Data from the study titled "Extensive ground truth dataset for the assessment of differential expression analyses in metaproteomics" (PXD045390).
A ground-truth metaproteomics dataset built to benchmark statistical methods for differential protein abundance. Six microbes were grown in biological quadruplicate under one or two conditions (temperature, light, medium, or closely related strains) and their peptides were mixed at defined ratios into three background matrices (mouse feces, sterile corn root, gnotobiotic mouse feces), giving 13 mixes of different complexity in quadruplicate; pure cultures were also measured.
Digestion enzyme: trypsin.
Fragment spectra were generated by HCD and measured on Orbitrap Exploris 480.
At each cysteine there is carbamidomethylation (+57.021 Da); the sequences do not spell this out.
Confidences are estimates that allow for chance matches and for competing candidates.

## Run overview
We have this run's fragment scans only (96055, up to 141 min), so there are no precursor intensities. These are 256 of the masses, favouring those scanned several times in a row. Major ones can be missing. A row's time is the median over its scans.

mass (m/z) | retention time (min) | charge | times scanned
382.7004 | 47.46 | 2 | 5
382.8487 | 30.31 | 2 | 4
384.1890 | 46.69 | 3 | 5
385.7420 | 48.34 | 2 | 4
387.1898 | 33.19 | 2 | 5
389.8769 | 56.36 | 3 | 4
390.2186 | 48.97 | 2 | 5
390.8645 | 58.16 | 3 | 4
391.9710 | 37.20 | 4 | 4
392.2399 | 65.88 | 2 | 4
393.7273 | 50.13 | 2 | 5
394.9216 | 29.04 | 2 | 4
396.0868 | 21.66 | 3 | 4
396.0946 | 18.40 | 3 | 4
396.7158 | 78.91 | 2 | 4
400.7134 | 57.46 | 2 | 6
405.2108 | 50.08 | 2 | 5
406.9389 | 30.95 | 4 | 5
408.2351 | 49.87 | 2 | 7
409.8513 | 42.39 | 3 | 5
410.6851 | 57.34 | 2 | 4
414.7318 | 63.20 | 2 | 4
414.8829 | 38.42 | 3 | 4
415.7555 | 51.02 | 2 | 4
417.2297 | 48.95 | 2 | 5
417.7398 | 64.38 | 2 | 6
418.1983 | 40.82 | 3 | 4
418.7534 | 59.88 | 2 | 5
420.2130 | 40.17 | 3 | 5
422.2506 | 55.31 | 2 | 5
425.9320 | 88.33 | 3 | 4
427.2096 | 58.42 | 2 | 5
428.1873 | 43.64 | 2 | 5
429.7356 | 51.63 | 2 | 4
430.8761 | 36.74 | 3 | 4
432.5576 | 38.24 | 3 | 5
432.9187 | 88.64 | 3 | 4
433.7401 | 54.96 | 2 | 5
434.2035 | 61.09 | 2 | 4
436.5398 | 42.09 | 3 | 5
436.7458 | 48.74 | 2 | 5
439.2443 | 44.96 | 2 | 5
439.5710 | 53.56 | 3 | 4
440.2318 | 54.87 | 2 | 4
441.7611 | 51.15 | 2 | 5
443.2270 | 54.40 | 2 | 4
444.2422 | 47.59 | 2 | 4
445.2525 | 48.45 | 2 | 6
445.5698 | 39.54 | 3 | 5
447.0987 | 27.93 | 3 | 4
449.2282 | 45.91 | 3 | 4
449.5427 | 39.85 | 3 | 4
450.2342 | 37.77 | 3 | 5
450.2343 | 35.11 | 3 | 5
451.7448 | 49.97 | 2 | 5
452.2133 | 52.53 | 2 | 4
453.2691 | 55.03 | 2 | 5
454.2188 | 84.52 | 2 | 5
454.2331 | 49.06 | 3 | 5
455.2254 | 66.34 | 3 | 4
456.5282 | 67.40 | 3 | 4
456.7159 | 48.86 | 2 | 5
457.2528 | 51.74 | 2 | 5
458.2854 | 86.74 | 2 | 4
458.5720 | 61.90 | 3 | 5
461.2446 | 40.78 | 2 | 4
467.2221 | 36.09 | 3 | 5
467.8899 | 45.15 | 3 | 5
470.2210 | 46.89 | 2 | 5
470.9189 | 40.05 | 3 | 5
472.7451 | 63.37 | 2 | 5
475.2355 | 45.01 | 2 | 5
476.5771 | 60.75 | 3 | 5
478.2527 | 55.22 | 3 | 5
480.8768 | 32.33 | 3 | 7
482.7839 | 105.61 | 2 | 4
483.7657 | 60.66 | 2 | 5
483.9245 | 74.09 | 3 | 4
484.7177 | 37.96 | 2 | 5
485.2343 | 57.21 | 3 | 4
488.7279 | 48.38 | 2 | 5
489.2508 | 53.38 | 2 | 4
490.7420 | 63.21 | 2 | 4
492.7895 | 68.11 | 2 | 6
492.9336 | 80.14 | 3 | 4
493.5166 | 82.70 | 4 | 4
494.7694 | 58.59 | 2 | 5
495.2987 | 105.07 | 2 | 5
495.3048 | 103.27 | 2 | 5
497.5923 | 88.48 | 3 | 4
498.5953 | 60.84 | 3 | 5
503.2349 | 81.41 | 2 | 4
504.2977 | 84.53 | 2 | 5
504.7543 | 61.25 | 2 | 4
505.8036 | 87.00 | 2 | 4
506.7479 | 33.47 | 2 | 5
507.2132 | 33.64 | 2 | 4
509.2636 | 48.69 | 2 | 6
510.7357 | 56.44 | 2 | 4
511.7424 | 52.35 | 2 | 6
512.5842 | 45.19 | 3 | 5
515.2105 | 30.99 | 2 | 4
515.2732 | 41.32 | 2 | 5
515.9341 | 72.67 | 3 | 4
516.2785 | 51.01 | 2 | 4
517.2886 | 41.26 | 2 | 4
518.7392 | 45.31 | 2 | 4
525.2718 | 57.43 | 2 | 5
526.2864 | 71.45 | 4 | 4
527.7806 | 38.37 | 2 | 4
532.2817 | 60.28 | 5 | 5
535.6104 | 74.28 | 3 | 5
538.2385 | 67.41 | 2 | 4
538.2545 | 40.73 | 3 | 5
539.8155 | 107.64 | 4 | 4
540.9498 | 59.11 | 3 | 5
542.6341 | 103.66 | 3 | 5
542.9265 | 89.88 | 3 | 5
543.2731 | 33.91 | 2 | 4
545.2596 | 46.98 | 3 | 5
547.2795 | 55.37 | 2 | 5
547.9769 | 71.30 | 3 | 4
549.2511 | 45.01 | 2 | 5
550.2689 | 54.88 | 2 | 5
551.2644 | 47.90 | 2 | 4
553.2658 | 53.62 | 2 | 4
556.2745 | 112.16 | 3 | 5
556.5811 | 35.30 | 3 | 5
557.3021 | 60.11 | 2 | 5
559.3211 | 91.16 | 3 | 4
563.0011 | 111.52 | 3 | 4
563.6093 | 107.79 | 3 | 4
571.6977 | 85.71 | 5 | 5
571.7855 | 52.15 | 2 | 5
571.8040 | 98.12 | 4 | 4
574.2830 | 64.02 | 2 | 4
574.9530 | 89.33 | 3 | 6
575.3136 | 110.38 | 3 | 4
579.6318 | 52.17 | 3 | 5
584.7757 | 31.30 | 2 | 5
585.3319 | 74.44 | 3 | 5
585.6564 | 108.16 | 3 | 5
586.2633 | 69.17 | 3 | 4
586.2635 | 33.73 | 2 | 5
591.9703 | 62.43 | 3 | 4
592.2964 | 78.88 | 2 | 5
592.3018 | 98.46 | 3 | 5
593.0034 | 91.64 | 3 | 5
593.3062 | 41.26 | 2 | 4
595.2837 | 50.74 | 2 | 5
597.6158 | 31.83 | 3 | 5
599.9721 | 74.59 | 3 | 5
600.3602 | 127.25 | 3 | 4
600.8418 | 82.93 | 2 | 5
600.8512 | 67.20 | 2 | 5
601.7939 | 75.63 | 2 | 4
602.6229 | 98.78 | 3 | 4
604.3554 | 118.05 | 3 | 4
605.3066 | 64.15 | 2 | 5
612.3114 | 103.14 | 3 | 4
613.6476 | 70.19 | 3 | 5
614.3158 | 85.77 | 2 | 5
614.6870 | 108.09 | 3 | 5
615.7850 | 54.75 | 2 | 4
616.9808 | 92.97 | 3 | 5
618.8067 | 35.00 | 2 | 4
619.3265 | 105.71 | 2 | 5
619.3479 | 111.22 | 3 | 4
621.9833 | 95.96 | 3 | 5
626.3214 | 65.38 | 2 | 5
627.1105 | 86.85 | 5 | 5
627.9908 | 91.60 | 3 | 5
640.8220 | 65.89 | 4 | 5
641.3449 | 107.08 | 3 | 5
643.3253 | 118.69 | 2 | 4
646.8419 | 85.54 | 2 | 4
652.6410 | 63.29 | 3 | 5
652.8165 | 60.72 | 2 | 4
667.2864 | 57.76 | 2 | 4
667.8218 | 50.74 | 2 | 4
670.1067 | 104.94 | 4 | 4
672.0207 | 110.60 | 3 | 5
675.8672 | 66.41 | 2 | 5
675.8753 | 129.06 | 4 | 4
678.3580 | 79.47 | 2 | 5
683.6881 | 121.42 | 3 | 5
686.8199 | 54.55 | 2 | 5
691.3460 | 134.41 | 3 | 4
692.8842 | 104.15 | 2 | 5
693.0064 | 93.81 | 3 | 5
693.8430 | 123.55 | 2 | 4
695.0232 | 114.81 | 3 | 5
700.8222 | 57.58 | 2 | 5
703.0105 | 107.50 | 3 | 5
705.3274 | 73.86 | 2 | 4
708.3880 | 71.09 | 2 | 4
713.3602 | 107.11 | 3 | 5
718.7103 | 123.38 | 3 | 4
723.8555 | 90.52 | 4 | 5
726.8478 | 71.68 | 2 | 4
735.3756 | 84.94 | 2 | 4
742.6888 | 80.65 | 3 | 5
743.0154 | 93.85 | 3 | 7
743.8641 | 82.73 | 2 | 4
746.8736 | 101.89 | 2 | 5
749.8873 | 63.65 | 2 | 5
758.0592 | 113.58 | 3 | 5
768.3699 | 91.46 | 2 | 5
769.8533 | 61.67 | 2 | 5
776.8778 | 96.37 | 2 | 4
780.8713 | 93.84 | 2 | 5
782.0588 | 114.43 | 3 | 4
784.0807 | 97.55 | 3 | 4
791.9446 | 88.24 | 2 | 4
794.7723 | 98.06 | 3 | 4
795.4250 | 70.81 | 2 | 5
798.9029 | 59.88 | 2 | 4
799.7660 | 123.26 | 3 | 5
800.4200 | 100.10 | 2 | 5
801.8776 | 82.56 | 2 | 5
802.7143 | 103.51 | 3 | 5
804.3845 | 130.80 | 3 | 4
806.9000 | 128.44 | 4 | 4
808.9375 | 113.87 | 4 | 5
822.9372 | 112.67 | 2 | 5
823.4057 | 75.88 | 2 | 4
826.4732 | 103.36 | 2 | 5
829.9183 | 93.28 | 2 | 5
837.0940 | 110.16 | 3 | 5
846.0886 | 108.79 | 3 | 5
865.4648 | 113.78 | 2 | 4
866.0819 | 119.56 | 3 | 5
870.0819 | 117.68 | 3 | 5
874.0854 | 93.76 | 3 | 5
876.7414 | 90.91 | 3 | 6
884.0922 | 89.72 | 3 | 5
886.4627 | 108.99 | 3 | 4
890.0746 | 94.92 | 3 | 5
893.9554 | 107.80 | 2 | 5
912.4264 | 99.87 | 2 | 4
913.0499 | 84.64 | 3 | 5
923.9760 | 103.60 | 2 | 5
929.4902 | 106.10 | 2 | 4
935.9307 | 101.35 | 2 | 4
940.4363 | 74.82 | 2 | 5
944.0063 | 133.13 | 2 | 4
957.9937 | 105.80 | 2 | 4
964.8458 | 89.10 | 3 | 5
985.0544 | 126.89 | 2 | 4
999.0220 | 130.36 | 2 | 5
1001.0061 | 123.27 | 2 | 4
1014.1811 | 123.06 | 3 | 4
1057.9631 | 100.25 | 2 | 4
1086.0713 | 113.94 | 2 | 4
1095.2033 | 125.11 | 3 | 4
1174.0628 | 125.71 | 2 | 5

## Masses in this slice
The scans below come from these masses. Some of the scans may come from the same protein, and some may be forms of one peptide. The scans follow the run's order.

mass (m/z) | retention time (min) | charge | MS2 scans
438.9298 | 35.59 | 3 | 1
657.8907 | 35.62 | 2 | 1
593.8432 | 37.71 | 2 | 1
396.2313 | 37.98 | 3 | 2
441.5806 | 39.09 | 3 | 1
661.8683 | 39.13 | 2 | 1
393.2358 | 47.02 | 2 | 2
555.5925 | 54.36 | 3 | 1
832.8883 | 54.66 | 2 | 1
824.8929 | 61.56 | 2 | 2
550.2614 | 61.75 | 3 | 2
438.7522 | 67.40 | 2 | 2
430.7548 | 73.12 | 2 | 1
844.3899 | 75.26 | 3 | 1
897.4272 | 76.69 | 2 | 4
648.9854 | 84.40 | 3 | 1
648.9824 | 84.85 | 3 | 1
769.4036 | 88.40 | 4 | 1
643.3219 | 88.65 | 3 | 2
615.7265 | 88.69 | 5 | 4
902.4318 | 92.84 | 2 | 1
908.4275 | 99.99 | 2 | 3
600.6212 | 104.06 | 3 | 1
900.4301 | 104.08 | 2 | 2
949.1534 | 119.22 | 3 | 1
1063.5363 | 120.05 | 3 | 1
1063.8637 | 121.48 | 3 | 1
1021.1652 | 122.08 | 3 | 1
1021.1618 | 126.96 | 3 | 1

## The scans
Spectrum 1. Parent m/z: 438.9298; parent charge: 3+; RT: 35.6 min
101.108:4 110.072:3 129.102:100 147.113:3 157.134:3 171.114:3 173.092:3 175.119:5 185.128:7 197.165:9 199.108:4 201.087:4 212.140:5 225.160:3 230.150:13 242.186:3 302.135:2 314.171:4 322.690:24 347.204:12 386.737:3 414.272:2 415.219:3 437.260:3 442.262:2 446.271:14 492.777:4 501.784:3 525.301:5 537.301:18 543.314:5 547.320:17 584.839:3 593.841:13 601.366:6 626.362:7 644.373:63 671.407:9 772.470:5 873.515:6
Ions assigned: 101.108 = a1+; 157.134 = internal LA-CO; 171.114 = internal VA; 173.092 = internal AT; 175.119 = y1+; 185.128 = internal LA; 199.108 = internal PT; 201.087 = internal AE; 212.140 = internal TK-H2O; 225.160 = b2-NH3+; 230.150 = internal TK; 242.186 = b2+; 302.135 = internal AET; 314.171 = internal LAE; 322.690 = y6++; 347.204 = y3+; 386.737 = y7++; 414.272 = a4+; 415.219 = internal LAET; 437.260 = y8++; 442.262 = b4+; 446.271 = y4+; 492.777 = y9-H2O++; 501.784 = y9++; 525.301 = b5-H2O+; 537.301 = y10++; 543.314 = b5+; 547.320 = y5+; 584.839 = y11-H2O++; 593.841 = y11++; 626.362 = y6-H2O+; 644.373 = y6+; 671.407 = b6+; 772.470 = y7+; 873.515 = y8+
Top candidate: KLAETKPTVATR
Probability: 0.99
Alternative assignments: n/a
Source protein: Transketolase (cbbT, Q1MC36, Rhizobium johnstonii)

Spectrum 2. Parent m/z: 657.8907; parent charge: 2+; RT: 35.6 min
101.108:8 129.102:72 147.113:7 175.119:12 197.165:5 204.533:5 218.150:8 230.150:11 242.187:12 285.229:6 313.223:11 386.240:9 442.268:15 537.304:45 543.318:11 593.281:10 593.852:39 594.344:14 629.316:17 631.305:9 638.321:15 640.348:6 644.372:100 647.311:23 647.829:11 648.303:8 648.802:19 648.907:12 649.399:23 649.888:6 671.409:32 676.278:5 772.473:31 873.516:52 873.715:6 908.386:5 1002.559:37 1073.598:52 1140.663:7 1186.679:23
The same neutral mass as scan 1, at another charge and at about the same time. The peaks in common include that scan's b4+, b5+, b6+, y1+, y6+, y7+, y8+ and y10++.
Ions assigned: 101.108 = a1+; 175.119 = y1+; 230.150 = internal TK; 242.187 = b2+; 285.229 = a3+; 313.223 = b3+; 442.268 = b4+; 537.304 = y10++; 543.318 = b5+; 644.372 = y6+; 671.409 = b6+; 772.473 = y7+; 873.516 = y8+; 1002.559 = y9+; 1073.598 = y10+; 1140.663 = b11+; 1186.679 = y11+
Top candidate: KLAETKPTVATR
Probability: 0.99
Alternative assignments: n/a
Source protein: Transketolase (cbbT, Q1MC36, Rhizobium johnstonii)

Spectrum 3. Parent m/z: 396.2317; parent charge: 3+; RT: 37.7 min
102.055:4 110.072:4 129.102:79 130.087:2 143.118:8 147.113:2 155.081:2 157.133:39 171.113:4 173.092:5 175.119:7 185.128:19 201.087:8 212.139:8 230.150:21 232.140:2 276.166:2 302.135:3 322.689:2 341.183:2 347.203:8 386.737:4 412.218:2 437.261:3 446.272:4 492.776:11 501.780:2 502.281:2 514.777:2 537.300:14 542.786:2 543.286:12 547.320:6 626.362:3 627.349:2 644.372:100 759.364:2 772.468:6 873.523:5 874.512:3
Relative to scan 2, the neutral mass is about 128.09 Da lighter. Shared peaks include scan 2's y1+, y6+, y7+ and y10++. Shifted by that mass: scan 2's b3+ to 185.128 (b2+ here).
Ions assigned: 102.055 = Imm-E; 143.118 = internal VA-CO; 155.081 = internal AT-H2O; 157.133 = a2+; 171.113 = internal VA; 173.092 = internal AT; 175.119 = y1+; 185.128 = b2+; 201.087 = internal AE; 212.139 = internal TK-H2O; 230.150 = internal TK; 276.166 = y2+; 302.135 = internal AET; 322.689 = y6++; 347.203 = y3+; 386.737 = y7++; 437.261 = y8++; 446.272 = y4+; 492.776 = y9-H2O++; 501.780 = y9++; 502.281 = y9++ isotope; 537.300 = y10++; 547.320 = y5+; 626.362 = y6-H2O+; 627.349 = y6-NH3+; 644.372 = y6+; 772.468 = y7+
Top candidate: LAETKPTVATR
Probability: 0.99
Alternative assignments: n/a
Source protein: Transketolase (cbbT, Q1MC36, Rhizobium johnstonii)

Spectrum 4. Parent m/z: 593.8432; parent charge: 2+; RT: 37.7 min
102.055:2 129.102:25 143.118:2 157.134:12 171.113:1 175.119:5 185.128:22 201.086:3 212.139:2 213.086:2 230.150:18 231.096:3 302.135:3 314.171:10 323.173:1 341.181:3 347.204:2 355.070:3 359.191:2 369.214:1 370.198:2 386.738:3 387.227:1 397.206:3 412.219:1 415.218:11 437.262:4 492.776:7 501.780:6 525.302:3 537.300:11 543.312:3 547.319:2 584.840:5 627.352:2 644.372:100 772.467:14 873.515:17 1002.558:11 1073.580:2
The same neutral mass as scan 3, at another charge and at about the same time. Shared peaks include scan 3's y3+, y5+, y6+, y7+, y7++, y8++, y9++ and y10++.
Ions assigned: 102.055 = Imm-E; 143.118 = internal VA-CO; 157.134 = a2+; 171.113 = internal VA; 175.119 = y1+; 185.128 = b2+; 201.086 = internal AE; 212.139 = internal TK-H2O; 213.086 = internal ET-H2O; 230.150 = internal TK; 231.096 = internal ET; 302.135 = internal AET; 314.171 = b3+; 341.181 = internal ETK-H2O; 347.204 = y3+; 359.191 = internal ETK; 369.214 = internal PTVA; 386.738 = y7++; 397.206 = b4-H2O+; 415.218 = b4+; 437.262 = y8++; 492.776 = y9-H2O++; 501.780 = y9++; 525.302 = b5-H2O+; 537.300 = y10++; 543.312 = b5+; 547.319 = y5+; 584.840 = prec-H2O++; 627.352 = y6-NH3+; 644.372 = y6+; 772.467 = y7+; 873.515 = y8+; 1002.558 = y9+
Top candidate: LAETKPTVATR
Probability: 0.99
Alternative assignments: n/a
Source protein: Transketolase (cbbT, Q1MC36, Rhizobium johnstonii)

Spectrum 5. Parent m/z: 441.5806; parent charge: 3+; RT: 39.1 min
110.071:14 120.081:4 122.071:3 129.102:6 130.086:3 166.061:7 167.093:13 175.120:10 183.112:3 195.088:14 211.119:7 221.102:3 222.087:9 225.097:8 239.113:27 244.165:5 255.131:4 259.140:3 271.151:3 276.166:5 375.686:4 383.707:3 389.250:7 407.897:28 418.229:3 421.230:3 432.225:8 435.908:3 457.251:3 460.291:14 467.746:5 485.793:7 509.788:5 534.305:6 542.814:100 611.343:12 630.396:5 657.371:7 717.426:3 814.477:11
Ions assigned: 110.071 = Imm-H; 175.120 = y1+; 211.119 = a2+; 221.102 = b2-H2O+; 239.113 = b2+; 255.131 = b4++; 259.140 = y2-NH3+; 271.151 = internal NR; 276.166 = y2+; 375.686 = b7++; 389.250 = y3+; 407.897 = y11+++; 432.225 = b8++; 435.908 = prec-NH3+++; 460.291 = y4+; 467.746 = b9++; 485.793 = y9++; 534.305 = y10-NH3++; 542.814 = y10++; 611.343 = y11++; 630.396 = y6+; 717.426 = y7+; 814.477 = y8+
Top candidate: THNRPSGLALTR
Probability: 0.99
Alternative assignments: n/a
Source protein: Transketolase (cbbT, Q1MC36, Rhizobium johnstonii)

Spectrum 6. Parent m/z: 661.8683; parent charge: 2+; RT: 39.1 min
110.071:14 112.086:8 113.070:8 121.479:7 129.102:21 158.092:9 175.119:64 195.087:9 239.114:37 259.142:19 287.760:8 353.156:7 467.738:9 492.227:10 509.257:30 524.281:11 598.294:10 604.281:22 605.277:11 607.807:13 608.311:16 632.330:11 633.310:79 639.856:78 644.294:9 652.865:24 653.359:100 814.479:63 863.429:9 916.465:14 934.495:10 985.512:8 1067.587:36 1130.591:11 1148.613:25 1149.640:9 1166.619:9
Same neutral mass as scan 5, in a different charge state and at about the same time. The peaks in common include scan 5's b2+, b9++, y1+ and y8+.
Ions assigned: 110.071 = Imm-H; 112.086 = Imm-R-NH3; 158.092 = y1-NH3+; 175.119 = y1+; 239.114 = b2+; 259.142 = y2-NH3+; 353.156 = b3+; 467.738 = b9++; 492.227 = b4-NH3+; 509.257 = b4+; 524.281 = b10++; 652.865 = prec-H2O++; 653.359 = prec-NH3++; 814.479 = y8+; 916.465 = b9-H2O+; 934.495 = b9+; 1067.587 = y10-NH3+; 1130.591 = b11-H2O+; 1148.613 = b11+
Top candidate: THNRPSGLALTR
Probability: 0.99
Alternative assignments: n/a
Source protein: Transketolase (cbbT, Q1MC36, Rhizobium johnstonii)

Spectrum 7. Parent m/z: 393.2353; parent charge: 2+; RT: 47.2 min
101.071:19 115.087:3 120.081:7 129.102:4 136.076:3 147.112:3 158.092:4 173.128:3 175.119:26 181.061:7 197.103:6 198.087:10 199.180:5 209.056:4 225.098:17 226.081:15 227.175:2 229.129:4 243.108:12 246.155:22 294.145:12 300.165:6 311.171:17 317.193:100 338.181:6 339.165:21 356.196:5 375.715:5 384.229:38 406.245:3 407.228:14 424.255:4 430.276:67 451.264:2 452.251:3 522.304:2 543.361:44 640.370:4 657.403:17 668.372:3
Ions assigned: 101.071 = a1+; 158.092 = y1-NH3+; 175.119 = y1+; 199.180 = internal LL-CO; 225.098 = b2-H2O+; 226.081 = b2-NH3+; 227.175 = internal LL; 229.129 = y2-NH3+; 243.108 = b2+; 246.155 = y2+; 300.165 = y3-NH3+; 317.193 = y3+; 338.181 = b3-H2O+; 339.165 = b3-NH3+; 356.196 = b3+; 384.229 = prec-H2O++; 430.276 = y4+; 451.264 = b4-H2O+; 452.251 = b4-NH3+; 522.304 = b5-H2O+; 543.361 = y5+; 657.403 = y6+
Top candidate: QNLLAAR
Probability: 0.99
Alternative assignments: n/a
Source protein: Transketolase (cbbT, Q1MC36, Rhizobium johnstonii)

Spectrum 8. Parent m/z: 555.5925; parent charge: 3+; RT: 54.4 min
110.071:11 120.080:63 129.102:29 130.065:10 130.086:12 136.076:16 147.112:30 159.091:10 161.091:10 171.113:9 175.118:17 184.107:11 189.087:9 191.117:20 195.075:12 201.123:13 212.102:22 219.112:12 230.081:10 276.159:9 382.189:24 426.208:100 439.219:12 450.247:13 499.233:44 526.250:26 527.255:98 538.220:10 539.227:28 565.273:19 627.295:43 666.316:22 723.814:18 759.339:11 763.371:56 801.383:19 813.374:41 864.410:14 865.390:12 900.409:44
Ions assigned: 110.071 = Imm-H; 120.080 = Imm-F; 161.091 = a2+; 175.118 = y1+; 189.087 = b2+; 382.189 = y7++; 450.247 = y4+; 565.273 = y5+; 666.316 = y6+; 763.371 = y7+; 864.410 = y8+
Top candidate: TSQM(+15.99)HSITPTDFAGR
Probability: 0.99
Alternative assignments: n/a
Source protein: Transketolase (cbbT, Q1MC36, Rhizobium johnstonii)
Probably co-isolated: NPSWTSYEK/2 at m/z 556.25, with 147.112 = y1+; 212.102 = b2+; 439.219 = y3+; 526.250 = y4+; 627.295 = y5+; 813.374 = y6+; 900.409 = y7+

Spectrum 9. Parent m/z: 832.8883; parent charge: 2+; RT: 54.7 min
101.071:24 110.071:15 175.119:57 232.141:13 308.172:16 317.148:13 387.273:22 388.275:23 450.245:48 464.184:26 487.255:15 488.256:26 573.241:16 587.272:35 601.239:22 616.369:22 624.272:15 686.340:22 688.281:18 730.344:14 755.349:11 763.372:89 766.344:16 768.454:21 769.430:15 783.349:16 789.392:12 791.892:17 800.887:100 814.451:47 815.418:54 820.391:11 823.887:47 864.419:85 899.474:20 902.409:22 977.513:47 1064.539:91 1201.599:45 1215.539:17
The same neutral mass as scan 8, at another charge and at about the same time. Recurring here: that scan's y1+, y4+, y7+ and y8+.
Ions assigned: 101.071 = Imm-Q; 110.071 = Imm-H; 175.119 = y1+; 232.141 = y2+; 317.148 = b3+; 450.245 = y4+; 464.184 = b4+; 601.239 = b5+; 624.272 = b6-CH4SO+; 688.281 = b6+; 730.344 = y13-NH3++; 763.372 = y7+; 783.349 = b7-H2O+; 800.887 = prec-CH4SO++; 823.887 = prec-H2O++; 864.419 = y8+; 902.409 = b8+; 977.513 = y9+; 1064.539 = y10+; 1201.599 = y11+; 1215.539 = b11+
Top candidate: TSQM(+15.99)HSITPTDFAGR
Probability: 0.99
Alternative assignments: n/a
Source protein: Transketolase (cbbT, Q1MC36, Rhizobium johnstonii)

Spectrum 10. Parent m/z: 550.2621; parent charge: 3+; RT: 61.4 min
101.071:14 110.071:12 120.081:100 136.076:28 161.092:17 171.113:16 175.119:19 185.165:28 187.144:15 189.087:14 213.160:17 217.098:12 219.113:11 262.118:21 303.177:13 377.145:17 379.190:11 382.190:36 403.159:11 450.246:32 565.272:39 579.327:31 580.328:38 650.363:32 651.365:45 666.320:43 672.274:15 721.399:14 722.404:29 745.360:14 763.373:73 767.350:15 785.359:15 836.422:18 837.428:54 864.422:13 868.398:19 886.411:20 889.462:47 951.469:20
Relative to scan 8, this peptide measures about 15.99 Da lighter. Recurring here: that scan's b2+, y1+, y4+, y5+, y6+, y7+, y7++ and y8+.
Ions assigned: 101.071 = Imm-Q; 110.071 = Imm-H; 120.081 = Imm-F; 161.092 = a2+; 175.119 = y1+; 189.087 = b2+; 219.113 = internal FA; 303.177 = y3+; 382.190 = y7++; 450.246 = y4+; 565.272 = y5+; 666.320 = y6+; 672.274 = b6+; 745.360 = y7-H2O+; 763.373 = y7+; 767.350 = b7-H2O+; 785.359 = b7+; 864.422 = y8+; 868.398 = b8-H2O+; 886.411 = b8+
Top candidate: TSQMHSITPTDFAGR
Probability: 0.99
Alternative assignments: n/a
Source protein: Transketolase (cbbT, Q1MC36, Rhizobium johnstonii)
Probably co-isolated: FNDAAGALYR/2 at m/z 549.27, with 262.118 = b2+; 377.145 = b3+; 579.327 = y5+; 650.363 = y6+; 721.399 = y7+; 836.422 = y8+

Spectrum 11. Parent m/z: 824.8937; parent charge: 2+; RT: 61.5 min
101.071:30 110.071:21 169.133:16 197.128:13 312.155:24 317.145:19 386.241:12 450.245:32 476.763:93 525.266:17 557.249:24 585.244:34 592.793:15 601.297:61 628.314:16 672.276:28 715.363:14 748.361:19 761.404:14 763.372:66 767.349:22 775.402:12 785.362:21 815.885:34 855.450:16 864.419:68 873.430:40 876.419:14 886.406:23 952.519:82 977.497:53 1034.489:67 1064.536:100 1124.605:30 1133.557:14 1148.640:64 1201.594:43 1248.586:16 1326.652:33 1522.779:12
The same neutral mass as scan 10, in a different charge state and at about the same time. Shared peaks include that scan's b6+, b7+, b8+, y4+, y7+ and y8+.
Ions assigned: 101.071 = Imm-Q; 110.071 = Imm-H; 317.145 = b3+; 450.245 = y4+; 557.249 = a5+; 585.244 = b5+; 601.297 = y11++; 672.276 = b6+; 763.372 = y7+; 767.349 = b7-H2O+; 785.362 = b7+; 815.885 = prec-H2O++; 864.419 = y8+; 886.406 = b8+; 977.497 = y9+; 1064.536 = y10+; 1201.594 = y11+
Top candidate: TSQMHSITPTDFAGR
Probability: 0.99
Alternative assignments: n/a
Source protein: Transketolase (cbbT, Q1MC36, Rhizobium johnstonii)
Probably co-isolated: ANSEDVGTQFPEEAR/2 at m/z 825.38, with 748.361 = y6+; 876.419 = y7+; 1034.489 = y9+; 1133.557 = y10+; 1248.586 = y11+

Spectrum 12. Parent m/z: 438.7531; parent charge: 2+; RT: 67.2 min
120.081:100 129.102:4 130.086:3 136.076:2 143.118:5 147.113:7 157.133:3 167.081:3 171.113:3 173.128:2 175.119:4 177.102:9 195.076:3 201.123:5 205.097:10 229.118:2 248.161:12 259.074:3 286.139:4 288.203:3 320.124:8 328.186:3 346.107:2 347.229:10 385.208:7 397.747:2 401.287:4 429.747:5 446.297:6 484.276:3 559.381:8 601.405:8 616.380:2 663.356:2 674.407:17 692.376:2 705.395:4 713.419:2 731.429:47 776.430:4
Ions assigned: 157.133 = a2+; 175.119 = y1+; 288.203 = y2+; 429.747 = prec-H2O++; 692.376 = y6+
Top candidate: LASLM(+15.99)GIR
Probability: 0.90
Alternative assignments: n/a
Source protein: Transketolase (cbbT, Q1MC36, Rhizobium johnstonii)
Probably co-isolated: FGDLVVTK/2 at m/z 439.75, with 147.113 = y1+; 205.097 = b2+; 248.161 = y2+; 320.124 = b3+; 347.229 = y3+; 446.297 = y4+; 559.381 = y5+; 674.407 = y6+; 731.429 = y7+

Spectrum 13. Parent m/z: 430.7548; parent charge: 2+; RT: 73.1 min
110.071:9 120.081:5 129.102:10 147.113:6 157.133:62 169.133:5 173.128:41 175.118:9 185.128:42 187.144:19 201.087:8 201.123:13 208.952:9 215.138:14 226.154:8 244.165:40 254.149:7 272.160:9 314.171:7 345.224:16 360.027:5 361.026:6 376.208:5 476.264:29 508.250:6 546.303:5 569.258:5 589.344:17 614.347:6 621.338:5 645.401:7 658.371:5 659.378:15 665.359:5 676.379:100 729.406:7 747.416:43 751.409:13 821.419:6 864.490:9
Ions assigned: 157.133 = a2+; 173.128 = internal SL-CO; 175.118 = y1+; 185.128 = b2+; 201.123 = internal SL; 244.165 = a3+; 254.149 = b3-H2O+; 272.160 = b3+; 345.224 = y3+; 476.264 = y4+; 589.344 = y5+; 658.371 = y6-H2O+; 676.379 = y6+; 729.406 = y7-H2O+; 747.416 = y7+
Top candidate: LASLMGIR
Probability: 0.99
Alternative assignments: n/a
Source protein: Transketolase (cbbT, Q1MC36, Rhizobium johnstonii)
Probably co-isolated: IAEILHEAGLPK/3 at m/z 430.92, with 147.113 = y1+; 314.171 = b3+; 614.347 = y6+; 751.409 = y7+; 864.490 = y8+

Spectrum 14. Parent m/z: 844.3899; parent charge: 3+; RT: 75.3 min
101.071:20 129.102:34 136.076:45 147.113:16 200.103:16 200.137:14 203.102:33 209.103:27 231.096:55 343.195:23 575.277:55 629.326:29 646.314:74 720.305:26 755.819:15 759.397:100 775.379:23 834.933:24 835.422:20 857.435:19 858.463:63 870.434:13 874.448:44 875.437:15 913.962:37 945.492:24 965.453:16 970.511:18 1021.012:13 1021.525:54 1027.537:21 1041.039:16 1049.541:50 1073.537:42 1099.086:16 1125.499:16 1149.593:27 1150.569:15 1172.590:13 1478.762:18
Ions assigned: 101.071 = Imm-Q; 129.102 = y1-H2O+; 136.076 = Imm-Y; 147.113 = y1+; 200.137 = y2-H2O+; 203.102 = a2+; 231.096 = b2+; 575.277 = y6+; 646.314 = y7+; 720.305 = b12++; 755.819 = b13++; 759.397 = y8+; 858.463 = y9+; 965.453 = b8+; 1021.525 = y10+; 1125.499 = b9+; 1149.593 = y12+
Top candidate: TEYSEKNLCEQGAYVLAGNADAK
Probability: 0.90
Alternative assignments: n/a
Source protein: Transketolase (cbbT, Q1MC36, Rhizobium johnstonii)

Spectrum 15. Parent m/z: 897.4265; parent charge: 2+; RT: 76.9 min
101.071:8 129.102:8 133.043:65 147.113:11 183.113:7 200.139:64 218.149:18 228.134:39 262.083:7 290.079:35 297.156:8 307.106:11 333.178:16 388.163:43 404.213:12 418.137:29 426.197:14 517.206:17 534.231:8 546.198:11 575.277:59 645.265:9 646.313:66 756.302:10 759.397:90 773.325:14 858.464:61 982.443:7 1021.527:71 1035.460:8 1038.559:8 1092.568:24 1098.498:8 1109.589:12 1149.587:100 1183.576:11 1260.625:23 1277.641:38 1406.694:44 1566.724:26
Against scan 14, the neutral mass is about 737.31 Da lighter. Recurring here: scan 14's y1+, y6+, y7+, y8+, y9+, y10+ and y12+.
Ions assigned: 101.071 = Imm-Q; 129.102 = y1-H2O+; 133.043 = Imm-C(cam); 147.113 = y1+; 200.139 = a2+; 218.149 = y2+; 228.134 = b2+; 262.083 = internal CE-CO; 290.079 = internal CE; 333.178 = y3+; 388.163 = b3+; 404.213 = y4+; 418.137 = internal CEQ; 517.206 = b4+; 575.277 = y6+; 645.265 = b5+; 646.313 = y7+; 756.302 = b7-NH3+; 759.397 = y8+; 773.325 = b7+; 858.464 = y9+; 1021.527 = y10+; 1035.460 = b9+; 1092.568 = y11+; 1149.587 = y12+; 1260.625 = y13-NH3+; 1277.641 = y13+; 1406.694 = y14+; 1566.724 = y15+
Top candidate: NLCEQGAYVLAGNADAK
Probability: 0.99
Alternative assignments: n/a
Source protein: Transketolase (cbbT, Q1MC36, Rhizobium johnstonii)

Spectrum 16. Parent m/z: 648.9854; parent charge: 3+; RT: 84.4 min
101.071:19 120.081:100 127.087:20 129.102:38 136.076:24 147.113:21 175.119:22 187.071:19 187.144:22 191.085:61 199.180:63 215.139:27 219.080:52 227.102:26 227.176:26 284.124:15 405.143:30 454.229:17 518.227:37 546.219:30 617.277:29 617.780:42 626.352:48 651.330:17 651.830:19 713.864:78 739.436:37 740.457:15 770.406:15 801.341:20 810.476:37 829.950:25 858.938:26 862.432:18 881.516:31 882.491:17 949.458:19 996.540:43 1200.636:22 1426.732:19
Ions assigned: 120.081 = Imm-F; 129.102 = y1-H2O+; 136.076 = Imm-Y; 147.113 = y1+; 187.071 = internal GE; 191.085 = a2+; 219.080 = b2+; 227.102 = internal PE; 284.124 = internal PEG; 405.143 = b4+; 454.229 = b5-CH4SO+; 518.227 = b5+; 546.219 = internal PEGFD; 626.352 = y5+; 713.864 = y13++; 739.436 = y6+; 770.406 = y14++; 801.341 = b8+; 810.476 = y7+; 881.516 = y8+; 996.540 = y9+; 1200.636 = y11+; 1426.732 = y13+
Top candidate: M(+15.99)AGELPEGFDAAISTYKK via the M+1 peak
Probability: 0.99
Alternative assignments: n/a
Source protein: Transketolase (cbbT, Q1MC36, Rhizobium johnstonii)

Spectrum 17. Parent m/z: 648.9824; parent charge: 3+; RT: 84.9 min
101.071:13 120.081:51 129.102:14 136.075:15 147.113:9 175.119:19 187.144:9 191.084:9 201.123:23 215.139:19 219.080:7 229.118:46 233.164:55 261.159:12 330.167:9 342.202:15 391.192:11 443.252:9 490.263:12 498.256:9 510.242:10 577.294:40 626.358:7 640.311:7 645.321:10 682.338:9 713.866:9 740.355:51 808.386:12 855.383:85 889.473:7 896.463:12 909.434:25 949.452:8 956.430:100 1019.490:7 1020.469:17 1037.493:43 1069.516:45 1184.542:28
Ions assigned: 120.081 = Imm-F; 129.102 = y1-H2O+; 136.075 = Imm-Y; 147.113 = y1+; 191.084 = a2+; 219.080 = b2+; 261.159 = y4-H2O++; 490.263 = y9-NH3++; 626.358 = y5+; 713.866 = y13++
Top candidate: M(+15.99)AGELPEGFDAAISTYKK via the M+1 peak
Probability: 0.35
Alternative assignments: n/a
Source protein: Transketolase (cbbT, Q1MC36, Rhizobium johnstonii), if the peptide is right

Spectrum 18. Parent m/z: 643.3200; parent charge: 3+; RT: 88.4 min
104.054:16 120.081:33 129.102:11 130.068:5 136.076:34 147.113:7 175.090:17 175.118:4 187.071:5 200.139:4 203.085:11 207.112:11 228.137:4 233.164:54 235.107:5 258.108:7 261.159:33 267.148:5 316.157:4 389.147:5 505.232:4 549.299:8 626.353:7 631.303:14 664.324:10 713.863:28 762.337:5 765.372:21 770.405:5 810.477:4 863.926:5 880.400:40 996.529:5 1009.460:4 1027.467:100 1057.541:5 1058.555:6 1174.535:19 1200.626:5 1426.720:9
Ions assigned: 104.054 = Imm-M; 120.081 = Imm-F; 129.102 = y1-H2O+; 136.076 = Imm-Y; 147.113 = y1+; 175.090 = a2+; 203.085 = b2+; 258.108 = internal AGE; 261.159 = y4-H2O++; 389.147 = b4+; 626.353 = y5+; 713.863 = y13++; 770.405 = y14++; 810.477 = y7+; 996.529 = y9+; 1200.626 = y11+; 1426.720 = y13+
Top candidate: MAGELPEGFDAAISTYKK
Probability: 0.90
Alternative assignments: n/a
Source protein: Transketolase (cbbT, Q1MC36, Rhizobium johnstonii)
Probably co-isolated: IFFDTDSSSIR/2 at m/z 644.31, with 175.118 = y1+; 549.299 = y5+; 664.324 = y6+; 765.372 = y7+; 880.400 = y8+; 1027.467 = y9+; 1174.535 = y10+

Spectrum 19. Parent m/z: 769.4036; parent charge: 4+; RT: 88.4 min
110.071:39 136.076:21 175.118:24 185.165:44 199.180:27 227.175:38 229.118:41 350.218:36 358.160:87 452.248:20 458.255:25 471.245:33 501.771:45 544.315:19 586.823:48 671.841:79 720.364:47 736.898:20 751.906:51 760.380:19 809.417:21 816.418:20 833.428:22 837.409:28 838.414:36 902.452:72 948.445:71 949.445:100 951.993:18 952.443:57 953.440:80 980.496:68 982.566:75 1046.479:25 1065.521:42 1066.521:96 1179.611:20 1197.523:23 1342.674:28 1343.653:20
Ions assigned: 110.071 = Imm-H; 175.118 = y1+; 185.165 = a2+; 350.218 = b3+; 458.255 = b8++; 501.771 = b9++; 586.823 = b11++; 751.906 = y14++; 809.417 = y15++; 838.414 = y24+++; 902.452 = y17++; 951.993 = y18++; 980.496 = y19++; 982.566 = y9+
Top candidate: VIHVLTHDSIGVGEDGPTHQPVEQLAGLR
Probability: 0.90
Alternative assignments: n/a
Source protein: Transketolase (cbbT, Q1MC36, Rhizobium johnstonii)

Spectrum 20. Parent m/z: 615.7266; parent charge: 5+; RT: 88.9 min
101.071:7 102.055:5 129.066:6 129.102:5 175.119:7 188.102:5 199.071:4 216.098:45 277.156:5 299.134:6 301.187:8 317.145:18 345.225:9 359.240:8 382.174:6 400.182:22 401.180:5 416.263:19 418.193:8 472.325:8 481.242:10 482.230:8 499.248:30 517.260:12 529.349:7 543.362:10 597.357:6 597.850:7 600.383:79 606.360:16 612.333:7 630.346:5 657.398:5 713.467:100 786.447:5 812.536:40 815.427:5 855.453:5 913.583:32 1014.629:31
Ions assigned: 101.071 = Imm-Q; 102.055 = Imm-E; 175.119 = y1+; 345.225 = y3+; 416.263 = y4+; 529.349 = y5+; 657.398 = y6+; 786.447 = y7+; 815.427 = b16++
Top candidate: VIHVLTHDSIGVGEDGPTHQPVEQLAGLR
Probability: 0.90
Alternative assignments: n/a
Source protein: Transketolase (cbbT, Q1MC36, Rhizobium johnstonii)
Probably co-isolated: TNTTVIGALALR/2 at m/z 615.36, with 216.098 = b2+; 317.145 = b3+; 359.240 = y3+; 418.193 = b4+; 472.325 = y4+; 517.260 = b5+; 543.362 = y5+; 600.383 = y6+; 630.346 = b6+; 713.467 = y7+; 812.536 = y8+; 913.583 = y9+; 1014.629 = y10+

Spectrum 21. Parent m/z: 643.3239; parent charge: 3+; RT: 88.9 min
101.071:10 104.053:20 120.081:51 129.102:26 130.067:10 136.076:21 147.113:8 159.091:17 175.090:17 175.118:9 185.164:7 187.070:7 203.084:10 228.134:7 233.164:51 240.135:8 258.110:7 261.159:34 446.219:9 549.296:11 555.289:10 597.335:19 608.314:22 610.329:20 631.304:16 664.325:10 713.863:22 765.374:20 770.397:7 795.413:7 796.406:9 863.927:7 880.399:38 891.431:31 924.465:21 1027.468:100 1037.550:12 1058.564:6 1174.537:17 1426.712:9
The same precursor as scan 18. Recurring here: scan 18's b2+, y1+, y13+, y13++ and y14++.
Ions assigned: 104.053 = Imm-M; 120.081 = Imm-F; 129.102 = y1-H2O+; 136.076 = Imm-Y; 147.113 = y1+; 175.090 = a2+; 203.084 = b2+; 258.110 = internal AGE; 261.159 = y4-H2O++; 713.863 = y13++; 770.397 = y14++; 891.431 = b17++; 1426.712 = y13+
Top candidate: MAGELPEGFDAAISTYKK
Probability: 0.60
Alternative assignments: n/a
Source protein: Transketolase (cbbT, Q1MC36, Rhizobium johnstonii), if the peptide is right
Probably co-isolated: IFFDTDSSSIR/2 at m/z 644.31, with 175.118 = y1+; 549.296 = y5+; 664.325 = y6+; 765.374 = y7+; 880.399 = y8+; 1027.468 = y9+; 1174.537 = y10+

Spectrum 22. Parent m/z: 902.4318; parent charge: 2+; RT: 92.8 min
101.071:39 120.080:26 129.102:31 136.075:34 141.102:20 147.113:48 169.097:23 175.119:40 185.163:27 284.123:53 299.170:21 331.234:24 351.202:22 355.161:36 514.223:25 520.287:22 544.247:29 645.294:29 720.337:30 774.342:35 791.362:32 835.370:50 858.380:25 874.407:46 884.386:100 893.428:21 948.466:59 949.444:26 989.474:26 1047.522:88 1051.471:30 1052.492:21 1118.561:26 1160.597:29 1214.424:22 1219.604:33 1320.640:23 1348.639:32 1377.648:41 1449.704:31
Ions assigned: 101.071 = Imm-Q; 129.102 = y1-H2O+; 141.102 = a2+; 147.113 = y1+; 169.097 = b2+; 284.123 = b3+; 331.234 = y3+; 355.161 = b4+; 893.428 = prec-H2O++; 1047.522 = y8+; 1118.561 = y9+; 1219.604 = y10+; 1348.639 = y11+; 1449.704 = y12+
Top candidate: PADATETAECWQIAIK
Probability: 0.99
Alternative assignments: n/a
Source protein: Transketolase (cbbT, Q1MC36, Rhizobium johnstonii)

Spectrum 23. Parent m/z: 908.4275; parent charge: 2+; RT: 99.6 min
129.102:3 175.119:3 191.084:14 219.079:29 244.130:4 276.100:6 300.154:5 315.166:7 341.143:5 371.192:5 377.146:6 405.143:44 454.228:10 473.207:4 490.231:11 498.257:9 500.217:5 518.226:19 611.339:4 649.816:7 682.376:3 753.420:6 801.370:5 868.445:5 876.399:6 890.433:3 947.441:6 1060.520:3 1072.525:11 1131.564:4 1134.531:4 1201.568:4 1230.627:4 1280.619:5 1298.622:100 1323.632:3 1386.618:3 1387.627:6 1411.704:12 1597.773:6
Ions assigned: 129.102 = y1-H2O+; 191.084 = a2+; 219.079 = b2+; 276.100 = b3+; 300.154 = internal GEL; 341.143 = b4-CH4SO+; 371.192 = internal AGEL; 377.146 = a4+; 405.143 = b4+; 454.228 = b5-CH4SO+; 490.231 = a5+; 498.257 = y4+; 500.217 = b5-H2O+; 518.226 = b5+; 611.339 = y5+; 649.816 = y12++; 682.376 = y6+; 868.445 = y8+; 1072.525 = y10+; 1201.568 = y11+; 1280.619 = y12-H2O+; 1298.622 = y12+; 1387.627 = b14-H2O+; 1411.704 = y13+; 1597.773 = y15+
Top candidate: M(+15.99)AGELPEGFDAAISTYK
Probability: 0.99
Alternative assignments: n/a
Source protein: Transketolase (cbbT, Q1MC36, Rhizobium johnstonii)

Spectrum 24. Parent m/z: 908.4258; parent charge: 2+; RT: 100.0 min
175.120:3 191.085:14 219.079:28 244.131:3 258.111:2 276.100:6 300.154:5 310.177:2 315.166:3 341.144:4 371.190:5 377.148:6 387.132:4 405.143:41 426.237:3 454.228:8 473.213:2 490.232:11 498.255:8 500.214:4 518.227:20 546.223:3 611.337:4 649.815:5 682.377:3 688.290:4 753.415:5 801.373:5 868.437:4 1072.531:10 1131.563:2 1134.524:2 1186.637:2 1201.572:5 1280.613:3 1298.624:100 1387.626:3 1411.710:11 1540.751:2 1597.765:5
Same precursor as scan 23 and at about the same time. Recurring here: that scan's y6+, y8+, y10+, y11+, y12+, y12++, y13+ and y15+.
Ions assigned: 191.085 = a2+; 219.079 = b2+; 276.100 = b3+; 300.154 = internal GEL; 310.177 = y2+; 341.144 = b4-CH4SO+; 371.190 = internal AGEL; 377.148 = a4+; 387.132 = b4-H2O+; 405.143 = b4+; 454.228 = b5-CH4SO+; 490.232 = a5+; 498.255 = y4+; 500.214 = b5-H2O+; 518.227 = b5+; 546.223 = internal PEGFD; 611.337 = y5+; 649.815 = y12++; 682.377 = y6+; 753.415 = y7+; 868.437 = y8+; 1072.531 = y10+; 1201.572 = y11+; 1280.613 = y12-H2O+; 1298.624 = y12+; 1387.626 = b14-H2O+; 1411.710 = y13+; 1540.751 = y14+; 1597.765 = y15+
Top candidate: M(+15.99)AGELPEGFDAAISTYK
Probability: 0.99
Alternative assignments: n/a
Source protein: Transketolase (cbbT, Q1MC36, Rhizobium johnstonii)

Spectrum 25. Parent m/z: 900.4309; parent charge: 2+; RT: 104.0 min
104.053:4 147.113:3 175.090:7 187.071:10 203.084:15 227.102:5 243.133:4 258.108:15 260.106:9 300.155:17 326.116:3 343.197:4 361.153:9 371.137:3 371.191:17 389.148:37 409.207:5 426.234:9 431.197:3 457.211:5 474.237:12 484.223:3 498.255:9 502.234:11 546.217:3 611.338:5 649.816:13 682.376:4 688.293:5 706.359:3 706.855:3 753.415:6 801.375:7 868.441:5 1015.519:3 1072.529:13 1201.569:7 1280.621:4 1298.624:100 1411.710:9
Against scan 24, this peptide measures about 15.99 Da lighter. Shared peaks include that scan's y6+, y7+, y8+, y10+, y11+, y12+, y12++ and y13+. Shifted by that mass: that scan's b2+ to 203.084, b3+ to 260.106, b4+ to 389.148, b5+ to 502.234.
Ions assigned: 104.053 = Imm-M; 147.113 = y1+; 175.090 = a2+; 187.071 = internal GE; 203.084 = b2+; 227.102 = internal PE; 243.133 = internal EL; 258.108 = internal AGE; 260.106 = b3+; 300.155 = internal GEL; 343.197 = internal AAIS; 361.153 = a4+; 371.137 = b4-H2O+; 371.191 = internal AGEL; 389.148 = b4+; 474.237 = a5+; 484.223 = b5-H2O+; 498.255 = y4+; 502.234 = b5+; 546.217 = internal PEGFD; 611.338 = y5+; 649.816 = y12++; 682.376 = y6+; 706.359 = y13++; 706.855 = y13++ isotope; 753.415 = y7+; 868.441 = y8+; 1072.529 = y10+; 1201.569 = y11+; 1280.621 = y12-H2O+; 1298.624 = y12+; 1411.710 = y13+
Top candidate: MAGELPEGFDAAISTYK
Probability: 0.99
Alternative assignments: n/a
Source protein: Transketolase (cbbT, Q1MC36, Rhizobium johnstonii)

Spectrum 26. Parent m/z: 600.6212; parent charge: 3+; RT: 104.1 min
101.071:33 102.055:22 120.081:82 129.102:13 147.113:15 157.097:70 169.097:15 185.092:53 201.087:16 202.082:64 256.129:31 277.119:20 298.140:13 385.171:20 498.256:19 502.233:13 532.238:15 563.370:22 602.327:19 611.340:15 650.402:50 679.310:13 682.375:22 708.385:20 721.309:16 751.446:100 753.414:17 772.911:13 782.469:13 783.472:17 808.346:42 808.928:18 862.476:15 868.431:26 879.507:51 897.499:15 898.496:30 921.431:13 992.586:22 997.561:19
The same neutral mass as scan 25, in a different charge state and at about the same time. Shared peaks include scan 25's b5+, y1+, y4+, y5+, y6+ and y7+.
Ions assigned: 102.055 = Imm-E; 120.081 = Imm-F; 129.102 = y1-H2O+; 147.113 = y1+; 498.256 = y4+; 502.233 = b5+; 611.340 = y5+; 682.375 = y6+; 753.414 = y7+
Top candidate: MAGELPEGFDAAISTYK
Probability: 0.90
Alternative assignments: n/a
Source protein: Transketolase (cbbT, Q1MC36, Rhizobium johnstonii)
Probably co-isolated: SPAEFFELQTSFIRK/3 at m/z 600.65, with 185.092 = b2+; 256.129 = b3+; 385.171 = b4+; 532.238 = b5+; 563.370 = y4+; 650.402 = y5+; 679.310 = b6+; 751.446 = y6+; 808.346 = b7+; 879.507 = y7+; 921.431 = b8+; 992.586 = y8+

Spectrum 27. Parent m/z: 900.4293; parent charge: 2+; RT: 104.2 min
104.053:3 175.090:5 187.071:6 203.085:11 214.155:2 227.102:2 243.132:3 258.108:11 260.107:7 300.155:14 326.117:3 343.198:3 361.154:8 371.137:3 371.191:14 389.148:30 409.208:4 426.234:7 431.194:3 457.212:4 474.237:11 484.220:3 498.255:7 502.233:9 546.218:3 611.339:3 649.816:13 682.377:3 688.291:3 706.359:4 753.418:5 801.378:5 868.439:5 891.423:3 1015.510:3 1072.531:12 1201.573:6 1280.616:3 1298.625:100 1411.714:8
Same neutral mass as scan 26, at another charge and at about the same time. Recurring here: that scan's b5+, y4+, y5+, y6+ and y7+.
Ions assigned: 104.053 = Imm-M; 175.090 = a2+; 187.071 = internal GE; 203.085 = b2+; 227.102 = internal PE; 243.132 = internal EL; 258.108 = internal AGE; 260.107 = b3+; 300.155 = internal GEL; 343.198 = internal AAIS; 361.154 = a4+; 371.137 = b4-H2O+; 371.191 = internal AGEL; 389.148 = b4+; 431.194 = internal PEGF; 474.237 = a5+; 484.220 = b5-H2O+; 498.255 = y4+; 502.233 = b5+; 546.218 = internal PEGFD; 611.339 = y5+; 649.816 = y12++; 682.377 = y6+; 706.359 = y13++; 753.418 = y7+; 868.439 = y8+; 891.423 = prec-H2O++; 1015.510 = y9+; 1072.531 = y10+; 1201.573 = y11+; 1280.616 = y12-H2O+; 1298.625 = y12+; 1411.714 = y13+
Top candidate: MAGELPEGFDAAISTYK
Probability: 0.99
Alternative assignments: n/a
Source protein: Transketolase (cbbT, Q1MC36, Rhizobium johnstonii)

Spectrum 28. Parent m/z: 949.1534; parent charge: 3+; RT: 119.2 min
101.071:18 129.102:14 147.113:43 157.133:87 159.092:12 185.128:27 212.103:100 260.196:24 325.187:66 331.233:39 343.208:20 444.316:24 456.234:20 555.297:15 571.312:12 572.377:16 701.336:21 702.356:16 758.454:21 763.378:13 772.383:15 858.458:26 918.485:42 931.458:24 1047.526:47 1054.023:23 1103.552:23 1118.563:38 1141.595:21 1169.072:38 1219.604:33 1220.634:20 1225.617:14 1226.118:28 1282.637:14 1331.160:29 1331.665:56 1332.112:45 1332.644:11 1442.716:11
Relative to scan 22, the neutral mass is about 1041.59 Da heavier. Recurring here: scan 22's y1+, y3+, y8+, y9+ and y10+.
Ions assigned: 101.071 = Imm-Q; 129.102 = y1-H2O+; 147.113 = y1+; 157.133 = a2+; 159.092 = Imm-W; 185.128 = b2+; 212.103 = internal PN; 260.196 = y2+; 325.187 = internal IPN; 331.233 = y3+; 444.316 = y4+; 555.297 = internal PNLMV; 572.377 = y5+; 758.454 = y6+; 918.485 = y7+; 1047.526 = y8+; 1054.023 = y18++; 1103.552 = y19++; 1118.563 = y9+; 1169.072 = y20++; 1219.604 = y10+; 1225.617 = y21++; 1226.118 = y21++ isotope; 1282.637 = y22++; 1331.160 = y23++; 1331.665 = y23++ isotope
Top candidate: AIPNLMVFRPADATETAECWQIAIK
Probability: 0.99
Alternative assignments: n/a
Source protein: Transketolase (cbbT, Q1MC36, Rhizobium johnstonii)

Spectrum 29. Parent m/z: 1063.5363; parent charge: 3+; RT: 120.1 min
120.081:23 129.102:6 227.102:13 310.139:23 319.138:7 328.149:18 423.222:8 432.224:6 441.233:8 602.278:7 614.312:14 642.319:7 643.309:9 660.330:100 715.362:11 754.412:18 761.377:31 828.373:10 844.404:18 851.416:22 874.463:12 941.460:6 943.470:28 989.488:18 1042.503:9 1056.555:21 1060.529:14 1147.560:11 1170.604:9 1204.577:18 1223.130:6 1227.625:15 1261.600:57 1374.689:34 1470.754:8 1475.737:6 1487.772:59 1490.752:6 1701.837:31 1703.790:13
Ions assigned: 120.081 = Imm-F; 129.102 = y1-H2O+; 227.102 = internal PE; 310.139 = internal PET-H2O; 319.138 = internal NGF; 328.149 = internal PET; 432.224 = internal INGF; 441.233 = internal LPET; 602.278 = b6+; 614.312 = b12++; 642.319 = y6-H2O+; 643.309 = y6-NH3+; 660.330 = y6+; 715.362 = b7+; 761.377 = y7+; 844.404 = b8+; 851.416 = y17++; 874.463 = y8+; 943.470 = b9+; 989.488 = y9+; 1056.555 = b10+; 1060.529 = y10+; 1147.560 = y11+; 1170.604 = b11+; 1204.577 = y12+; 1227.625 = b12+; 1261.600 = y13+; 1374.689 = b13+; 1470.754 = b14-NH3+; 1475.737 = y15+; 1487.772 = b14+; 1701.837 = y17+
Top candidate: KASEDALEVINGFLPETLGGSADLTPSNNTK
Probability: 0.99
Alternative assignments: n/a
Source protein: Transketolase (cbbT, Q1MC36, Rhizobium johnstonii)

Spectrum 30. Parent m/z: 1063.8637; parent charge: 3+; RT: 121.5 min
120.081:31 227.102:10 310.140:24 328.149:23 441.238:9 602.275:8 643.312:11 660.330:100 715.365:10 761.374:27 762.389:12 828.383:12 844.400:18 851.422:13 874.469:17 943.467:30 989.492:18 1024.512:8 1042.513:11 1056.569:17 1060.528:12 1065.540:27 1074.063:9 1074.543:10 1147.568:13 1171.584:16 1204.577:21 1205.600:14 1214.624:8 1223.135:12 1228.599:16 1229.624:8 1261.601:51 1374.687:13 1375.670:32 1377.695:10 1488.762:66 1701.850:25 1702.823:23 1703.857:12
Compared with scan 29, this peptide measures about 0.98 Da heavier. Shared peaks include scan 29's y8+, y9+, y10+, y11+, y12+, y13+, y17+ and y17++. Moved by the same mass: scan 29's b11+ to 1171.584, b12+ to 1228.599, b13+ to 1375.670, b14+ to 1488.762.
Ions assigned: 120.081 = Imm-F; 227.102 = internal PE; 310.140 = internal PET-H2O; 328.149 = internal PET; 441.238 = internal LPET; 602.275 = b6+; 643.312 = y6-NH3+; 660.330 = y6+; 715.365 = b7+; 761.374 = y7+; 844.400 = b8+; 851.422 = y17++; 874.469 = y8+; 943.467 = b9+; 989.492 = y9+; 1042.513 = y10-H2O+; 1056.569 = b10+; 1060.528 = y10+; 1065.540 = b21++; 1147.568 = y11+; 1171.584 = b11+; 1204.577 = y12+; 1228.599 = b12+; 1229.624 = y24-NH3++; 1261.601 = y13+; 1374.687 = y14+; 1375.670 = b13+; 1488.762 = b14+; 1701.850 = y17+
Top candidate: KASEDALEVIN(+0.98)GFLPETLGGSADLTPSNNTK
Probability: 0.98
Alternative assignments: n/a
Source protein: Transketolase (cbbT, Q1MC36, Rhizobium johnstonii)

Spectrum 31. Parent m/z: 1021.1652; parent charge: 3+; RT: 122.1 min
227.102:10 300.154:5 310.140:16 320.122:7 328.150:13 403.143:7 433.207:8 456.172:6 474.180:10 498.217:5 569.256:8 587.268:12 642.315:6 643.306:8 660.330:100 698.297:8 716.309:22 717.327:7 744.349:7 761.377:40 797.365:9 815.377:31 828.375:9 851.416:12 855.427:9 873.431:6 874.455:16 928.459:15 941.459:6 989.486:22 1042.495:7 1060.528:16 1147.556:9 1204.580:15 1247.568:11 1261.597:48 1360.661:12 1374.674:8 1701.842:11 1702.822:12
Compared with scan 30, this peptide measures about 128.10 Da lighter. Shared peaks include scan 30's y9+, y10+, y11+, y12+, y13+, y14+, y17+ and y17++. Shifted by that mass: scan 30's b6+ to 474.180 (b5+ here), b7+ to 587.268 (b6+ here), b8+ to 716.309 (b7+ here), b9+ to 815.377 (b8+ here), b10+ to 928.459 (b9+ here).
Ions assigned: 227.102 = internal PE; 300.154 = internal DAL; 310.140 = internal PET-H2O; 320.122 = internal N(+0.98)GF; 328.150 = internal PET; 403.143 = b4+; 433.207 = internal IN(+0.98)GF; 456.172 = b5-H2O+; 474.180 = b5+; 569.256 = b6-H2O+; 587.268 = b6+; 642.315 = y6-H2O+; 643.306 = y6-NH3+; 660.330 = y6+; 698.297 = b7-H2O+; 716.309 = b7+; 744.349 = y7-NH3+; 761.377 = y7+; 797.365 = b8-H2O+; 815.377 = b8+; 851.416 = y17++; 874.455 = y8+; 928.459 = b9+; 989.486 = y9+; 1060.528 = y10+; 1147.556 = y11+; 1204.580 = y12+; 1247.568 = b12+; 1261.597 = y13+; 1360.661 = b13+; 1374.674 = y14+; 1701.842 = y17+
Top candidate: ASEDALEVIN(+0.98)GFLPETLGGSADLTPSNNTK
Probability: 0.80
Alternative assignments: n/a
Source protein: Transketolase (cbbT, Q1MC36, Rhizobium johnstonii), if the peptide is right

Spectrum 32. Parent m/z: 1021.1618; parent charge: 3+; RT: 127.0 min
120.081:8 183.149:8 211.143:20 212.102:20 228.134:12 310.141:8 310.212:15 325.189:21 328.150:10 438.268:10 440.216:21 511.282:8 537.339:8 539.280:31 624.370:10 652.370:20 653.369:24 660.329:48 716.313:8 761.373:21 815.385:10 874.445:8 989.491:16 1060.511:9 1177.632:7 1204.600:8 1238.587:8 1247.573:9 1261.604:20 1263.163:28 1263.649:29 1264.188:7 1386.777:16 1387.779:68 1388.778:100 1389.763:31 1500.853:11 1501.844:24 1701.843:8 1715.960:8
Compared with scan 30, this peptide measures about 128.11 Da lighter. Recurring here: that scan's y6+, y7+, y9+, y10+, y12+, y13+ and y17+. Shifted by that mass: scan 30's b13+ to 1247.573 (b12+ here).
Ions assigned: 120.081 = Imm-F; 228.134 = internal LGG; 310.141 = internal PET-H2O; 328.150 = internal PET; 660.329 = y6+; 716.313 = b7+; 761.373 = y7+; 815.385 = b8+; 989.491 = y9+; 1060.511 = y10+; 1204.600 = y12+; 1247.573 = b12+; 1261.604 = y13+; 1701.843 = y17+
Top candidate: ASEDALEVIN(+0.98)GFLPETLGGSADLTPSNNTK
Probability: 0.85
Alternative assignments: n/a
Source protein: Transketolase (cbbT, Q1MC36, Rhizobium johnstonii)

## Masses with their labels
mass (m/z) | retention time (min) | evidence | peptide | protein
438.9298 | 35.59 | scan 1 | KLAETKPTVATR | cbbT
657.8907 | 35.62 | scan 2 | KLAETKPTVATR | cbbT
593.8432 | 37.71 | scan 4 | LAETKPTVATR | cbbT
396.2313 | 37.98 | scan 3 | LAETKPTVATR | cbbT
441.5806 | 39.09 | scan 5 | THNRPSGLALTR | cbbT
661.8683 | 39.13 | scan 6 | THNRPSGLALTR | cbbT
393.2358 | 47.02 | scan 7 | QNLLAAR | cbbT
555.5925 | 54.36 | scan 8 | TSQM(+15.99)HSITPTDFAGR | cbbT
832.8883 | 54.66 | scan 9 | TSQM(+15.99)HSITPTDFAGR | cbbT
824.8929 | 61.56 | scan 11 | TSQMHSITPTDFAGR | cbbT
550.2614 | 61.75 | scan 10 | TSQMHSITPTDFAGR | cbbT
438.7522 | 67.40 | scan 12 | LASLM(+15.99)GIR | cbbT
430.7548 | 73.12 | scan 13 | LASLMGIR | cbbT
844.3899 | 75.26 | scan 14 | TEYSEKNLCEQGAYVLAGNADAK | cbbT
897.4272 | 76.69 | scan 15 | NLCEQGAYVLAGNADAK | cbbT
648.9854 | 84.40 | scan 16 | M(+15.99)AGELPEGFDAAISTYKK via the M+1 peak | cbbT
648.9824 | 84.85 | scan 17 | M(+15.99)AGELPEGFDAAISTYKK via the M+1 peak (only a guess) | cbbT, if the peptide is right
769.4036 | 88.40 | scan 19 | VIHVLTHDSIGVGEDGPTHQPVEQLAGLR | cbbT
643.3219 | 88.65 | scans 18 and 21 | MAGELPEGFDAAISTYKK | cbbT
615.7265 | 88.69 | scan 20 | VIHVLTHDSIGVGEDGPTHQPVEQLAGLR | cbbT
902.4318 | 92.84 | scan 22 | PADATETAECWQIAIK | cbbT
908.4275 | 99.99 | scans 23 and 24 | M(+15.99)AGELPEGFDAAISTYK | cbbT
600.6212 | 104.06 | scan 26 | MAGELPEGFDAAISTYK | cbbT
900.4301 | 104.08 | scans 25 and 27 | MAGELPEGFDAAISTYK | cbbT
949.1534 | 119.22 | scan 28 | AIPNLMVFRPADATETAECWQIAIK | cbbT
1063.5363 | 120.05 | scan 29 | KASEDALEVINGFLPETLGGSADLTPSNNTK | cbbT
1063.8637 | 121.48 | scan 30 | KASEDALEVIN(+0.98)GFLPETLGGSADLTPSNNTK | cbbT
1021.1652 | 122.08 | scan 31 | ASEDALEVIN(+0.98)GFLPETLGGSADLTPSNNTK (uncertain) | cbbT, if the peptide is right
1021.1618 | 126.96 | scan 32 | ASEDALEVIN(+0.98)GFLPETLGGSADLTPSNNTK | cbbT

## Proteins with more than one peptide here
- Scans 1, 2, 3, 4, 5, 6, 7, 8, 9, 10, 11, 12, 13, 14, 15, 16, 18, 19, 20, 22, 23, 24, 25, 26, 27, 28, 29, 30 and 32: 15 peptides of Transketolase (cbbT, Q1MC36, Rhizobium johnstonii). These scans cover residues 324-399 and 443-546 of its 657 residues. Scans 17, 21 and 31 may belong here too.